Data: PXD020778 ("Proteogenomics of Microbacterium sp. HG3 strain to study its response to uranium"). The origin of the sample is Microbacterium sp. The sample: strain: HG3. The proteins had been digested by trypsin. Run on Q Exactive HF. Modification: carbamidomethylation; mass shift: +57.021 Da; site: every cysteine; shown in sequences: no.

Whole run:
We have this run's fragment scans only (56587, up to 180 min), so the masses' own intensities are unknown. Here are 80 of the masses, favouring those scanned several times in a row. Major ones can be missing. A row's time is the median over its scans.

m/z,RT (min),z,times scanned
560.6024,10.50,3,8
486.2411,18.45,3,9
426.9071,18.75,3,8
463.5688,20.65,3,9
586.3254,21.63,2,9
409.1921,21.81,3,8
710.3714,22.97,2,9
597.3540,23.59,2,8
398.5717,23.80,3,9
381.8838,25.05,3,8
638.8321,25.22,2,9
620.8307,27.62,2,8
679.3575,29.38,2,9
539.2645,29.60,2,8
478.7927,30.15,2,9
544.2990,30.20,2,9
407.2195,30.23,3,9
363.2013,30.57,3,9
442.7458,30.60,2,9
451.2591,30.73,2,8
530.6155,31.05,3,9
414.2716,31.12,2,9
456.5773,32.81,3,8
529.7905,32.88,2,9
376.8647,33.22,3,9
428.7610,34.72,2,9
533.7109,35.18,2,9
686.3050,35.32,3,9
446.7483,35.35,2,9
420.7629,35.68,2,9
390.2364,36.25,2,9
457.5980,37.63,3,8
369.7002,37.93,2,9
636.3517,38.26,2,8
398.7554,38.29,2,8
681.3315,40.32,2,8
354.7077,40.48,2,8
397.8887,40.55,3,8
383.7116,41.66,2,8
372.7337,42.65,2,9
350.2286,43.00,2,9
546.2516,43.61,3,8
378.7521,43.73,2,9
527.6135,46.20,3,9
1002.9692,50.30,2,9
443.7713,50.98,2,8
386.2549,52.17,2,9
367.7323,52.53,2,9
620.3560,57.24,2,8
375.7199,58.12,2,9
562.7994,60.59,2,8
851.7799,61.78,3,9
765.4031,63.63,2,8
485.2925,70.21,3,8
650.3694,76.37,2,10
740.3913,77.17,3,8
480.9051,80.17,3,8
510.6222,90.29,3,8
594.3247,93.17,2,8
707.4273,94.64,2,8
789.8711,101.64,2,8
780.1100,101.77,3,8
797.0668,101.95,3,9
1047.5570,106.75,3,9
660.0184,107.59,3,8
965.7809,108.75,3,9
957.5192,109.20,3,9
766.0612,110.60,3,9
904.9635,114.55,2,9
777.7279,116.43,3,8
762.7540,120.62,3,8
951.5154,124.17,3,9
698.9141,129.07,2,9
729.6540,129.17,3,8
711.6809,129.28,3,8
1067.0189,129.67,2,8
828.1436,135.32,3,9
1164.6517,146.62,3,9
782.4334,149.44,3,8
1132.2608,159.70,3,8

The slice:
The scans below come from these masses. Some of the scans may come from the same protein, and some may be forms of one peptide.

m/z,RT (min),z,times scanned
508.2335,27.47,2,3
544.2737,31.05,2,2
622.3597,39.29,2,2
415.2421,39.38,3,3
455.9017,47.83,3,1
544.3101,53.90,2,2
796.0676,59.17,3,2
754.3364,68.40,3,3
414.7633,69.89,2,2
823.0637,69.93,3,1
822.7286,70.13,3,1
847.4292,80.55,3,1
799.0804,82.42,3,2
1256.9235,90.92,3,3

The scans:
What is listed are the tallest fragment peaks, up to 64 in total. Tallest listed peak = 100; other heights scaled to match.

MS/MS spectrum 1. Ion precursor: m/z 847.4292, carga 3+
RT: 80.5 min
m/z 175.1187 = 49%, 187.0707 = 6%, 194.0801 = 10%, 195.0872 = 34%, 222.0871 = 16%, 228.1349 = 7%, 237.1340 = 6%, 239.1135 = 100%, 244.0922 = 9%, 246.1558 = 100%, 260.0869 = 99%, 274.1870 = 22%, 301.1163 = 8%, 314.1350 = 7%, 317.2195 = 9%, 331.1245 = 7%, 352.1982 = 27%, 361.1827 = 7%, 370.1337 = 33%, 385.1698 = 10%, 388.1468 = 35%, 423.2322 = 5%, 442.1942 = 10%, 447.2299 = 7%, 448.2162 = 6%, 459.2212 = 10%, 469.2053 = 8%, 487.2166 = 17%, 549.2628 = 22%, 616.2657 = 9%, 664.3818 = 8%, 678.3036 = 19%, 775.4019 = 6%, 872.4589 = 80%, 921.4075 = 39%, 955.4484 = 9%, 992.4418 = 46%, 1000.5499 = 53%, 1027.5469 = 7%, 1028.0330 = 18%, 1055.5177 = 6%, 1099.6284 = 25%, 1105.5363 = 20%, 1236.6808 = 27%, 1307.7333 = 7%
Peaks accounted for: 175.1187 (y1) | 447.2299 (y4) | 775.4019 (y7) | 872.4589 (y8) | 1000.5499 (y9) | 1099.6284 (y10) | 1236.6808 (y11) | 1307.7333 (y12) | 1027.5469 (y18++) | 260.0869 (b3) | 331.1245 (b4) | 388.1468 (b5) | 487.2166 (b6) | 616.2657 (b7) | 370.1337 (b5-H2O) | 469.2053 (b6-H2O) | 459.2212 (a6) | 187.0707 (internal DA) | 228.1349 (internal AGV) | 237.1340 (internal HV) | 244.0922 (internal GDA) | 301.1163 (internal GDAG)
Best hit: SGDAGVEEFLDLAHVKPNTLGNTR
P(correct): 99%

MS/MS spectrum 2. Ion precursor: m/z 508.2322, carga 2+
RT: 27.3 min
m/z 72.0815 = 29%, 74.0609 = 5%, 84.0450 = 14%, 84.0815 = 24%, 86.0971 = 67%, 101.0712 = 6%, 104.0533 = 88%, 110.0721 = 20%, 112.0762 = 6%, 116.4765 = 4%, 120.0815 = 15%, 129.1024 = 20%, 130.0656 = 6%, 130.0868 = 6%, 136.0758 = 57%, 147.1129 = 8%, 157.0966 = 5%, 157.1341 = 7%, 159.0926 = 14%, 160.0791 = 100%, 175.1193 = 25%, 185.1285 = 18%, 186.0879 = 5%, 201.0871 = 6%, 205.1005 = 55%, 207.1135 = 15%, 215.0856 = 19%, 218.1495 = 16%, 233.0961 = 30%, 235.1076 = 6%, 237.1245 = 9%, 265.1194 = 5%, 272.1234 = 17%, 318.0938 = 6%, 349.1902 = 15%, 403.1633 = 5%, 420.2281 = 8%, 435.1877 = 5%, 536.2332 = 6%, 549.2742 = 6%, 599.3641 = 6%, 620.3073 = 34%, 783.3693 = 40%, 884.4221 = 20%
Peaks accounted for: 147.1129 (y1) | 218.1495 (y2) | 349.1902 (y3) | 420.2281 (y4) | 549.2742 (y5) | 620.3073 (y6) | 783.3693 (y7) | 884.4221 (y8) | 233.0961 (b2) | 129.1024 (y1-H2O) | 130.0868 (y1-NH3) | 215.0856 (b2-H2O) | 205.1005 (a2) | 201.0871 (internal AE) | 207.1135 (internal YA-CO) | 235.1076 (internal YA) | 237.1245 (internal TY-CO) | 265.1194 (internal TY) | 272.1234 (internal AEA) | 403.1633 (internal AEAM) | 435.1877 (internal YAEA) | 74.0609 (immonium T) | 84.0450 (immonium E-H2O) | 84.0815 (immonium K-NH3) | 104.0533 (immonium M) | 136.0758 (immonium Y)
Best hit: MTYAEAMAK
P(correct): 99%

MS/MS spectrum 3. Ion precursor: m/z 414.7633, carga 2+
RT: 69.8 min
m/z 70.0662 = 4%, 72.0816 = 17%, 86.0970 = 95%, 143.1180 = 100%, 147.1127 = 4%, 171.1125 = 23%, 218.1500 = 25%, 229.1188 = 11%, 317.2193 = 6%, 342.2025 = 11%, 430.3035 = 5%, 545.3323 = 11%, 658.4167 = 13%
Peaks accounted for: 147.1127 (y1) | 218.1500 (y2) | 317.2193 (y3) | 430.3035 (y4) | 545.3323 (y5) | 658.4167 (y6) | 171.1125 (b2) | 143.1180 (a2) | 229.1188 (internal LD) | 342.2025 (internal LLD) | 72.0816 (immonium V) | 86.0970 (immonium L/I)
Best hit: GLLDIVAK
P(correct): 99%

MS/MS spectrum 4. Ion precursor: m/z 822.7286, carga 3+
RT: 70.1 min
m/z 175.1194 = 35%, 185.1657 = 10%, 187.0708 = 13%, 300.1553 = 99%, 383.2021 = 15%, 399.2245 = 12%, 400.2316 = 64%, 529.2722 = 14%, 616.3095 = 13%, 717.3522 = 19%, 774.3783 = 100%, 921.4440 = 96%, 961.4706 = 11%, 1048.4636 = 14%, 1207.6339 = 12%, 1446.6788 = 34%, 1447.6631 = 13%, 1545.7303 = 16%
Peaks accounted for: 175.1194 (y1) | 400.2316 (y3) | 529.2722 (y4) | 616.3095 (y5) | 717.3522 (y6) | 774.3783 (y7) | 921.4440 (y8) | 187.0708 (b2) | 300.1553 (b3) | 399.2245 (b4) | 1446.6788 (b13) | 1545.7303 (b14) | 383.2021 (y3-NH3)
Best hit: ADIVFCTRPDAEAVFGTSEPQR
P(correct): 99%

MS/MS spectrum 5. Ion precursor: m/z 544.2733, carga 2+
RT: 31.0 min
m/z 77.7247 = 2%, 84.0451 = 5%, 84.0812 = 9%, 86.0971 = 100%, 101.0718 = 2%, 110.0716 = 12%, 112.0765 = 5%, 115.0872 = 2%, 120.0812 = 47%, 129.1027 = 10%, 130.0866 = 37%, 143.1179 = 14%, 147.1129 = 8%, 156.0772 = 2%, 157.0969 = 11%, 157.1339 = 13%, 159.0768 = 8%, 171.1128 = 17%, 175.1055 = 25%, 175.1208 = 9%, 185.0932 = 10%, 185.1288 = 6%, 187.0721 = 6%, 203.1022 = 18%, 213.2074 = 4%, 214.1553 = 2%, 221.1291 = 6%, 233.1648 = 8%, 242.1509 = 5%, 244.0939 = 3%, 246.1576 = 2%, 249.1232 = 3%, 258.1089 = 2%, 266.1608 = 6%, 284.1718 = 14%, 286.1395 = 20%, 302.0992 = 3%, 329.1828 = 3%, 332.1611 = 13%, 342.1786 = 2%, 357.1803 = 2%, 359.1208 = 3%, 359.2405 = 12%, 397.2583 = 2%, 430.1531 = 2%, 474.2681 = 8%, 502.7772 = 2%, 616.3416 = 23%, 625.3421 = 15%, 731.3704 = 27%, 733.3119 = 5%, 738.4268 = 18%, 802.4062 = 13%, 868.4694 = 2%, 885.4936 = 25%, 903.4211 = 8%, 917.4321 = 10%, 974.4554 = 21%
Peaks accounted for: 175.1208 (y1) | 246.1576 (y2) | 359.2405 (y3) | 474.2681 (y4) | 616.3416 (y6) | 731.3704 (y7) | 802.4062 (y8) | 917.4321 (y9) | 974.4554 (y10) | 171.1128 (b2) | 286.1395 (b3) | 357.1803 (b4) | 143.1179 (a2) | 329.1828 (a4) | 157.1339 (internal LA-CO) | 159.0768 (internal DA-CO) | 185.1288 (internal LA) | 187.0721 (internal DA) | 244.0939 (internal GDA) | 258.1089 (internal ADA) | 302.0992 (internal DAD) | 359.1208 (internal GDAD) | 86.0971 (immonium L/I)
Best hit: LGDADAADLAR
P(correct): 99%
Probable co-eluting peptide: TTFLNNLHK (2+, m/z 544.30): 147.1129 (y1) | 203.1022 (b2) | 284.1718 (y2) | 397.2583 (y3) | 625.3421 (y5) | 738.4268 (y6) | 885.4936 (y7)

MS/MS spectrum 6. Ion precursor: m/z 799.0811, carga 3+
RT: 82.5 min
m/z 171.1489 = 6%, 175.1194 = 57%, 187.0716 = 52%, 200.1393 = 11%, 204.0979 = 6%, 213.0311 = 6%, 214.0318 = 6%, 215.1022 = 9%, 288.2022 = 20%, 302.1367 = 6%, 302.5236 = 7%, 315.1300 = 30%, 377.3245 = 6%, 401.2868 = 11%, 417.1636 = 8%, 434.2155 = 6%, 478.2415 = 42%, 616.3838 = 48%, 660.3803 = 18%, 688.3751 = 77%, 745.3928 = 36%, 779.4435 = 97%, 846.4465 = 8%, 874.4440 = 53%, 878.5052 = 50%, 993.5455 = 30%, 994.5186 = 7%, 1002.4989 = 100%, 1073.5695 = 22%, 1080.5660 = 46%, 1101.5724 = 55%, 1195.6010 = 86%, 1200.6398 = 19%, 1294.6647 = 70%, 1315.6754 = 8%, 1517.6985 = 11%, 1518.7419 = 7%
Peaks accounted for: 175.1194 (y1) | 288.2022 (y2) | 401.2868 (y3) | 616.3838 (y5) | 779.4435 (y6) | 878.5052 (y7) | 993.5455 (y8) | 1080.5660 (y9) | 1195.6010 (y10) | 1294.6647 (y11) | 478.2415 (b4) | 688.3751 (b6) | 745.3928 (b7) | 874.4440 (b8) | 1002.4989 (b9) | 1101.5724 (b10) | 1200.6398 (b11) | 1315.6754 (b12) | 1517.6985 (b14) | 660.3803 (a6) | 846.4465 (a8) | 1073.5695 (a10) | 187.0716 (internal GE) | 215.1022 (internal VD) | 302.1367 (internal VDS) | 315.1300 (internal GEQ) | 417.1636 (internal VDSD)
Best hit: RGYTPIGEQVVDSDVYSQLLR
P(correct): 99%

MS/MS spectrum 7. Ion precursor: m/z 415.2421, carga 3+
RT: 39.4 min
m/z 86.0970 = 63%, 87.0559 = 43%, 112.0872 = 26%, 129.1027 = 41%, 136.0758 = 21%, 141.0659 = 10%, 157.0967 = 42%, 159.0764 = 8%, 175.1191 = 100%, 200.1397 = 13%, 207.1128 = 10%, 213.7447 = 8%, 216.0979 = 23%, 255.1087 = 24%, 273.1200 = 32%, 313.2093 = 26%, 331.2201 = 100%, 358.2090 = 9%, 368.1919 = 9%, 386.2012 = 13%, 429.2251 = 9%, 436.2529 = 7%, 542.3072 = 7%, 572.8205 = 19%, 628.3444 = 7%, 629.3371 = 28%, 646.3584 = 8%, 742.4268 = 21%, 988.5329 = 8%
Peaks accounted for: 175.1191 (y1) | 331.2201 (y2) | 646.3584 (y5) | 572.8205 (y10++) | 157.0967 (b2) | 313.2093 (y2-H2O) | 429.2251 (y3-NH3) | 542.3072 (y4-NH3) | 628.3444 (y5-H2O) | 629.3371 (y5-NH3) | 742.4268 (y6-NH3) | 129.1027 (a2) | 141.0659 (internal GT-H2O) | 159.0764 (internal GT) | 216.0979 (internal TN) | 255.1087 (internal GTN-H2O) | 273.1200 (internal GTN) | 386.2012 (internal GTNL) | 86.0970 (immonium L/I) | 87.0559 (immonium N) | 112.0872 (immonium R-NH3)
Best hit: VGTNLLSIDRR
P(correct): 99%

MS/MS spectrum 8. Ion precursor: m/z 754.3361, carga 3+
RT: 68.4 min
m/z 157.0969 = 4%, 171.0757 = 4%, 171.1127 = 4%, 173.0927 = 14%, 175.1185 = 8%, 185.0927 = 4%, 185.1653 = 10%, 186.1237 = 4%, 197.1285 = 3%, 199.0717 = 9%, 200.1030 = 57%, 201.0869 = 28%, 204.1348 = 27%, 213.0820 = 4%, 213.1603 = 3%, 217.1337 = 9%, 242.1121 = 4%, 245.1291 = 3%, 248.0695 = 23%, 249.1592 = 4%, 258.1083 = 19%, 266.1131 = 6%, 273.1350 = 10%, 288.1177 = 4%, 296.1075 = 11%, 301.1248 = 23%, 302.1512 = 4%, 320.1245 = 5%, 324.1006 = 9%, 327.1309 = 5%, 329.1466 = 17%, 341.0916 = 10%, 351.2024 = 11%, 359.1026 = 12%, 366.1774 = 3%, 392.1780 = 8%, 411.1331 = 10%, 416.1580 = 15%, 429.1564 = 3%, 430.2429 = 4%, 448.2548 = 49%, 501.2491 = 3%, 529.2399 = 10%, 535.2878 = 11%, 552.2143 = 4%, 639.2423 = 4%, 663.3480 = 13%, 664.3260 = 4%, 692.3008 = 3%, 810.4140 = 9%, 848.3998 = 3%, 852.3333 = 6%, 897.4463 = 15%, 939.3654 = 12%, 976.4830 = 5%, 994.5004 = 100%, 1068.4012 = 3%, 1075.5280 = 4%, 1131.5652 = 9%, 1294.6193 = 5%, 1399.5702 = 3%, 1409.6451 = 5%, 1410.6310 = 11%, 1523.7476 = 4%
Peaks accounted for: 204.1348 (y2) | 351.2024 (y3) | 448.2548 (y4) | 535.2878 (y5) | 663.3480 (y7) | 810.4140 (y8) | 897.4463 (y9) | 994.5004 (y10) | 1131.5652 (y11) | 1294.6193 (y12) | 1409.6451 (y13) | 200.1030 (b3) | 329.1466 (b4) | 186.1237 (y2-H2O) | 430.2429 (y4-H2O) | 976.4830 (y10-H2O) | 157.0969 (internal PS-CO) | 173.0927 (internal AE-CO) | 185.0927 (internal PS) | 201.0869 (internal AE) | 217.1337 (internal PF-CO) | 245.1291 (internal PF) | 248.0695 (internal SC) | 258.1083 (internal GAE) | 288.1177 (internal AES) | 296.1075 (internal CY-CO) | 302.1512 (internal PFG) | 324.1006 (internal CY) | 411.1331 (internal SCY) | 416.1580 (internal DYH) | 529.2399 (internal IDYH) | 552.2143 (internal CYID)
Best hit: AGAESCYIDYHPSFGASPFGK
P(correct): 99%

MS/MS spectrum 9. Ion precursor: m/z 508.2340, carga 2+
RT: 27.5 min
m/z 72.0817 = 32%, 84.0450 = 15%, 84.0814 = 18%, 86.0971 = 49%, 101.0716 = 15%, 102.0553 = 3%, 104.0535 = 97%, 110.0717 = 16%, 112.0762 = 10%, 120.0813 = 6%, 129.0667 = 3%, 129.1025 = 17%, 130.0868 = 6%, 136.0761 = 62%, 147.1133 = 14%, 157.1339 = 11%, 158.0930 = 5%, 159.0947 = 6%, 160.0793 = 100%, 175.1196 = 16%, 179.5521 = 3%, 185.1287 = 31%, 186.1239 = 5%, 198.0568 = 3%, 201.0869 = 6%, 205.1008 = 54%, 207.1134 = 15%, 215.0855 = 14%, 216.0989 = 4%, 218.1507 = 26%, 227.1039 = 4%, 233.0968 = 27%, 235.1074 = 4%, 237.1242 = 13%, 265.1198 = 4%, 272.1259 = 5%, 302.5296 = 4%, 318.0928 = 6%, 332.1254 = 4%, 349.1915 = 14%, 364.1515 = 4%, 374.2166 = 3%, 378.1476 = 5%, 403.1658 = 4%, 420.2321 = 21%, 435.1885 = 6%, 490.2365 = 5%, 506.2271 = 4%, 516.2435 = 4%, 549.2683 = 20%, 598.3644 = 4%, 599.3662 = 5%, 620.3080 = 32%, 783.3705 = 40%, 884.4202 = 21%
Same precursor as scan 2 and at about the same time. The peaks in common include scan 2's y1, y2, y3, y4, y5, y6, y7 and y8.
Peaks accounted for: 147.1133 (y1) | 218.1507 (y2) | 349.1915 (y3) | 420.2321 (y4) | 549.2683 (y5) | 620.3080 (y6) | 783.3705 (y7) | 884.4202 (y8) | 233.0968 (b2) | 129.1025 (y1-H2O) | 130.0868 (y1-NH3) | 215.0855 (b2-H2O) | 378.1476 (b3-H2O) | 205.1008 (a2) | 201.0869 (internal AE) | 207.1134 (internal YA-CO) | 235.1074 (internal YA) | 237.1242 (internal TY-CO) | 265.1198 (internal TY) | 272.1259 (internal AEA) | 364.1515 (internal YAE) | 403.1658 (internal AEAM) | 435.1885 (internal YAEA) | 84.0450 (immonium E-H2O) | 84.0814 (immonium K-NH3) | 102.0553 (immonium E) | 104.0535 (immonium M) | 136.0761 (immonium Y)
Best hit: MTYAEAMAK
P(correct): 99%

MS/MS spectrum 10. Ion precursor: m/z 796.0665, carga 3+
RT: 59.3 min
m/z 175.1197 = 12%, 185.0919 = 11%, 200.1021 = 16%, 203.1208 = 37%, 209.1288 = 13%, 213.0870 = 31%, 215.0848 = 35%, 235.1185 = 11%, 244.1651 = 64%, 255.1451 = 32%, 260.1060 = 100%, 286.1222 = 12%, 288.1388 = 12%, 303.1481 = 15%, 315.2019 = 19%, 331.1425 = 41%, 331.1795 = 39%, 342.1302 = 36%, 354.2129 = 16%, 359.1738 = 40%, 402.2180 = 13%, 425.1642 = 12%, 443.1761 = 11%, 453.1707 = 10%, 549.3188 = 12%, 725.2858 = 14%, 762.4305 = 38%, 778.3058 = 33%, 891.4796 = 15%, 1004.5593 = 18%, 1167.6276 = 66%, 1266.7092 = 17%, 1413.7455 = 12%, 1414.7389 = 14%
Peaks accounted for: 244.1651 (y2) | 315.2019 (y3) | 549.3188 (y5) | 762.4305 (y7) | 891.4796 (y8) | 1004.5593 (y9) | 1167.6276 (y10) | 1266.7092 (y11) | 1413.7455 (y12) | 260.1060 (b3) | 359.1738 (b4) | 331.1795 (a4) | 185.0919 (internal PD-CO) | 213.0870 (internal PD) | 235.1185 (internal PH) | 288.1388 (internal GMV) | 342.1302 (internal PDE) | 443.1761 (internal PDET) | 1414.7389 (y12 13C)
Best hit: AGMVAPDETTFVYLEGRPHAPK
P(correct): 99%

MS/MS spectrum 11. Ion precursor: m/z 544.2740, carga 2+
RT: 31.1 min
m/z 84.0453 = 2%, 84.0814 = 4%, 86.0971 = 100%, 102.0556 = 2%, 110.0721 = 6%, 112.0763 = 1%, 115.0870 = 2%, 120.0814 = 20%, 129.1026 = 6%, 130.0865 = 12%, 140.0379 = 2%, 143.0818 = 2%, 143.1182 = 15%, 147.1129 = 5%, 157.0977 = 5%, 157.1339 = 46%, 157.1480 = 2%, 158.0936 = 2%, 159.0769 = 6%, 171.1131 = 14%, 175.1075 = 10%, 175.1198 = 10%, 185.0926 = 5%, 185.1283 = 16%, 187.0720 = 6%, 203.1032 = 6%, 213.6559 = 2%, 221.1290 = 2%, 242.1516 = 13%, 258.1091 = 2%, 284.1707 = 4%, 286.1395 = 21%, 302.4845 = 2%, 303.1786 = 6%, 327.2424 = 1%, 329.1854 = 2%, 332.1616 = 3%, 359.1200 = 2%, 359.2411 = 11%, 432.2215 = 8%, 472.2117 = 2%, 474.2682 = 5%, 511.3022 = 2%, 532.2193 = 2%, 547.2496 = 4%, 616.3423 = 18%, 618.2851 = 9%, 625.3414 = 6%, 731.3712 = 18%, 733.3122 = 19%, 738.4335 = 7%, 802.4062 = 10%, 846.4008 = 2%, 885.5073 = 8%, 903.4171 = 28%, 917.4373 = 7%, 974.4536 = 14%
Same precursor as scan 5 and at about the same time. Recurring here: scan 5's y1, y3, y4, y6, y7, y8, y9 and y10.
Peaks accounted for: 175.1198 (y1) | 359.2411 (y3) | 474.2682 (y4) | 616.3423 (y6) | 731.3712 (y7) | 802.4062 (y8) | 917.4373 (y9) | 974.4536 (y10) | 171.1131 (b2) | 286.1395 (b3) | 158.0936 (y1-NH3) | 143.1182 (a2) | 115.0870 (internal AA-CO) | 143.0818 (internal AA) | 157.1339 (internal LA-CO) | 159.0769 (internal DA-CO) | 185.1283 (internal LA) | 187.0720 (internal DA) | 258.1091 (internal ADA) | 359.1200 (internal GDAD) | 86.0971 (immonium L/I)
Best hit: LGDADAADLAR
P(correct): 99%

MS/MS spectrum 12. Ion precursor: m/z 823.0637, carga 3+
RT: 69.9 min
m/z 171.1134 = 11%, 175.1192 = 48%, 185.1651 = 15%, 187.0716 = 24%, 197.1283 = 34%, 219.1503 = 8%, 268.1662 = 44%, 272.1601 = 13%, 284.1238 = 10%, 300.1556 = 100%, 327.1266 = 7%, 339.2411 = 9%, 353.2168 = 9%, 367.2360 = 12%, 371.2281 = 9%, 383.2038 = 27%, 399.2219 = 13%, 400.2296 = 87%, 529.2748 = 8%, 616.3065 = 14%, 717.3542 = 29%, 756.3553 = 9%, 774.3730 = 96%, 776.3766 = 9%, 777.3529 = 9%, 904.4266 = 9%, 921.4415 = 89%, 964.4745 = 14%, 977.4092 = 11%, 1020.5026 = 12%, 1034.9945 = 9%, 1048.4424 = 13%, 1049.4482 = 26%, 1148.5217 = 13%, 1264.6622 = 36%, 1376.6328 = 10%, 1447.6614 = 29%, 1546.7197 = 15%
Peaks accounted for: 175.1192 (y1) | 400.2296 (y3) | 529.2748 (y4) | 616.3065 (y5) | 717.3542 (y6) | 774.3730 (y7) | 921.4415 (y8) | 1020.5026 (y9) | 187.0716 (b2) | 300.1556 (b3) | 399.2219 (b4) | 383.2038 (y3-NH3) | 756.3553 (y7-H2O) | 904.4266 (y8-NH3) | 272.1601 (a3) | 371.2281 (a4) | 171.1134 (internal AV) | 284.1238 (internal PDA)
Best hit: ADIVFCTRPDAEAVFGTSEPQR as its M+1 isotope
P(correct): 99%

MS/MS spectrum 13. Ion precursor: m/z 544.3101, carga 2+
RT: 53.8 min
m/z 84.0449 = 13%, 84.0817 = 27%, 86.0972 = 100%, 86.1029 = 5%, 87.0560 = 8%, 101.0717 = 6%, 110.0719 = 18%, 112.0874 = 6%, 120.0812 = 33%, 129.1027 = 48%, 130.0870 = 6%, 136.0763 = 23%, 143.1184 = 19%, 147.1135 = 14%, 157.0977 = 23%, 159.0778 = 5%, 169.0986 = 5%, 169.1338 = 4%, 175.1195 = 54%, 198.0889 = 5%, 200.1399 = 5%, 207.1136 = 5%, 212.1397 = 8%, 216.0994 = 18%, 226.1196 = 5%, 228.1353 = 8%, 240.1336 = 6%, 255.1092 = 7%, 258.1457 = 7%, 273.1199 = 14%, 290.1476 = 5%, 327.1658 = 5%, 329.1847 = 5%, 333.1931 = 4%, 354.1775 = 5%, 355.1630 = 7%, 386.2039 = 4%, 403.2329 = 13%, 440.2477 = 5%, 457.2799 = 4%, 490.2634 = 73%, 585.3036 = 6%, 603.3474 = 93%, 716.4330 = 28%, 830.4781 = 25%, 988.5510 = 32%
Against scan 7, the neutral mass is about 156.10 Da lighter. Shared peaks include that scan's b2 and y1. Shifted by that mass: that scan's y5 to 490.2634 (y4 here).
Peaks accounted for: 175.1195 (y1) | 290.1476 (y2) | 403.2329 (y3) | 490.2634 (y4) | 603.3474 (y5) | 716.4330 (y6) | 830.4781 (y7) | 988.5510 (y9) | 157.0977 (b2) | 258.1457 (b3) | 273.1199 (y2-NH3) | 386.2039 (y3-NH3) | 240.1336 (b3-H2O) | 354.1775 (b4-H2O) | 355.1630 (b4-NH3) | 129.1027 (a2) | 159.0778 (internal GT) | 198.0889 (internal TN-H2O) | 200.1399 (internal NL-CO) | 216.0994 (internal TN) | 228.1353 (internal NL) | 329.1847 (internal TNL) | 86.0972 (immonium L/I) | 87.0560 (immonium N) | 112.0874 (immonium R-NH3)
Best hit: VGTNLLSIDR
P(correct): 99%

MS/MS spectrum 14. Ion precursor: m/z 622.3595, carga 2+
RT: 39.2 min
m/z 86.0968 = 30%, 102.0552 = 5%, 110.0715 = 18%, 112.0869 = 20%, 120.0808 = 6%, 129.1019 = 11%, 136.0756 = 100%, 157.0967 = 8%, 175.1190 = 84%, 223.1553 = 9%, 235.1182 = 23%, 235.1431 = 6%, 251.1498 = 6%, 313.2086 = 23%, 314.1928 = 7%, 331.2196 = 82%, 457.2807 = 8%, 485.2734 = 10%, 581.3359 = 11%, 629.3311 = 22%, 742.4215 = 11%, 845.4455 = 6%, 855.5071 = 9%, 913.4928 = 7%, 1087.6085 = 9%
The same neutral mass as scan 7, in a different charge state and at about the same time. The peaks in common include that scan's b2, y1 and y2.
Peaks accounted for: 175.1190 (y1) | 331.2196 (y2) | 1087.6085 (y9) | 157.0967 (b2) | 485.2734 (b5) | 913.4928 (b9) | 313.2086 (y2-H2O) | 314.1928 (y2-NH3) | 629.3311 (y5-NH3) | 742.4215 (y6-NH3) | 855.5071 (y7-NH3) | 581.3359 (b6-NH3) | 129.1019 (a2) | 86.0968 (immonium L/I) | 112.0869 (immonium R-NH3)
Best hit: VGTNLLSIDRR
P(correct): 90%

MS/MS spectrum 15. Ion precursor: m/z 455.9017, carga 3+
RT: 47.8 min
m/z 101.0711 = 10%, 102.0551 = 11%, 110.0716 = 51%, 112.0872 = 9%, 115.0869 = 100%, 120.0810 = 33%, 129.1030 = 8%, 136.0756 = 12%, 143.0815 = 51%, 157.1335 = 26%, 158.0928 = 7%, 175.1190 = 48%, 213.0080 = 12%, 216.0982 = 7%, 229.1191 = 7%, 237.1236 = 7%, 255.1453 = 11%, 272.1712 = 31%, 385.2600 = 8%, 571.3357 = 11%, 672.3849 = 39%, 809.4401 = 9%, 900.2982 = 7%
Peaks accounted for: 175.1190 (y1) | 272.1712 (y2) | 385.2600 (y3) | 571.3357 (y4) | 672.3849 (y5) | 809.4401 (y6) | 143.0815 (b2) | 158.0928 (y1-NH3) | 255.1453 (y2-NH3) | 115.0869 (a2) | 229.1191 (internal LD) | 102.0551 (immonium E) | 110.0716 (immonium H) | 112.0872 (immonium R-NH3)
Best hit: AALDGEHTWLPR
P(correct): 50%
Alternative assignments: AALDGEHTWIPR, 50%

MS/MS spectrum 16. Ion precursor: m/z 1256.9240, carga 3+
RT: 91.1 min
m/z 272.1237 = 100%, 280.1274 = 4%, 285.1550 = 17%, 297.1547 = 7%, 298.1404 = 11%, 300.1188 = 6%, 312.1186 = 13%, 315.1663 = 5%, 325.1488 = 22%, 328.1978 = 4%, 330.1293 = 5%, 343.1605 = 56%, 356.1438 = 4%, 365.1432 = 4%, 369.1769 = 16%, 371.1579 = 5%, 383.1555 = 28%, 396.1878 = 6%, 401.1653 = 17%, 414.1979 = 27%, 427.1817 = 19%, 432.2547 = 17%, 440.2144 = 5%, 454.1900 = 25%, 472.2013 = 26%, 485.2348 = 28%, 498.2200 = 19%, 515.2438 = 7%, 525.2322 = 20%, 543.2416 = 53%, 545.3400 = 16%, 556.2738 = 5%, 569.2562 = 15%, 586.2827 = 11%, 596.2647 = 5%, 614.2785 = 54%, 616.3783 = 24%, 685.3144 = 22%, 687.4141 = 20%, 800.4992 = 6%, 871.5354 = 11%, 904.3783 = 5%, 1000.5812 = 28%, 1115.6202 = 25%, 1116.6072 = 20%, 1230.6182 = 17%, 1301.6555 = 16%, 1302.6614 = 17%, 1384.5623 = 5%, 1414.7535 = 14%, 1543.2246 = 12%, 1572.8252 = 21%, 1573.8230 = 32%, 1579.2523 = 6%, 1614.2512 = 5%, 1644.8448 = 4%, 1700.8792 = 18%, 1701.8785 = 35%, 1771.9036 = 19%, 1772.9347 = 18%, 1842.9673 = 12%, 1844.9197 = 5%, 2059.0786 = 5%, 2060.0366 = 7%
Peaks accounted for: 432.2547 (y3) | 545.3400 (y4) | 616.3783 (y5) | 687.4141 (y6) | 800.4992 (y7) | 871.5354 (y8) | 1000.5812 (y9) | 1230.6182 (y11) | 1301.6555 (y12) | 1414.7535 (y13) | 1572.8252 (y15) | 1700.8792 (y17) | 1771.9036 (y18) | 1842.9673 (y19) | 272.1237 (b3) | 343.1605 (b4) | 472.2013 (b5) | 543.2416 (b6) | 614.2785 (b7) | 685.3144 (b8) | 325.1488 (b4-H2O) | 454.1900 (b5-H2O) | 525.2322 (b6-H2O) | 596.2647 (b7-H2O) | 315.1663 (a4) | 515.2438 (a6) | 586.2827 (a7) | 312.1186 (internal EAE-H2O) | 330.1293 (internal EAE) | 401.1653 (internal AEAE) | 1302.6614 (y12 13C) | 1573.8230 (y15 13C) | 1701.8785 (y17 13C)
Best hit: AAEAEAAAGEDFGGQSFTSEAAGAGTLADDEALAALREK
P(correct): 99%

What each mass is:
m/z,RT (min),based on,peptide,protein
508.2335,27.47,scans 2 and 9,MTYAEAMAK,-
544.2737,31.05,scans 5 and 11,LGDADAADLAR,-
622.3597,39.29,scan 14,VGTNLLSIDRR,Methionine aminopeptidase (A0A4Y4B6L1)
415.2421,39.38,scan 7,VGTNLLSIDRR,Methionine aminopeptidase (A0A4Y4B6L1)
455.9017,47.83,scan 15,AALDGEHTWLPR (I or L uncertain),-
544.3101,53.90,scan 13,VGTNLLSIDR,Methionine aminopeptidase (A0A4Y4B6L1)
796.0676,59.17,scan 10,AGMVAPDETTFVYLEGRPHAPK,-
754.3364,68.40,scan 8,AGAESCYIDYHPSFGASPFGK,Methionine aminopeptidase (A0A4Y4B6L1)
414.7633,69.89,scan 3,GLLDIVAK,-
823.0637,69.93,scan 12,ADIVFCTRPDAEAVFGTSEPQR as its M+1 isotope,-
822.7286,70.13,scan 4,ADIVFCTRPDAEAVFGTSEPQR,-
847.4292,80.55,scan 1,SGDAGVEEFLDLAHVKPNTLGNTR,Amino-acid N-acetyltransferase (A0ACD4B4W9)
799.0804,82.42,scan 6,RGYTPIGEQVVDSDVYSQLLR,Amino-acid N-acetyltransferase (A0ACD4B4W9)
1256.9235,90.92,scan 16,AAEAEAAAGEDFGGQSFTSEAAGAGTLADDEALAALREK,-

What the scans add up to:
- Scans 1 and 6: 2 peptides of Amino-acid N-acetyltransferase (NMQ05_15685, A0ACD4B4W9, Microbacterium maritypicum). These scans cover residues 117-161 of its 166 residues.
- Scans 7, 8, 13 and 14: 3 peptides of Methionine aminopeptidase (map_2, A0A4Y4B6L1, Microbacterium maritypicum). These scans cover residues 33-43 and 51-71 of its 260 residues.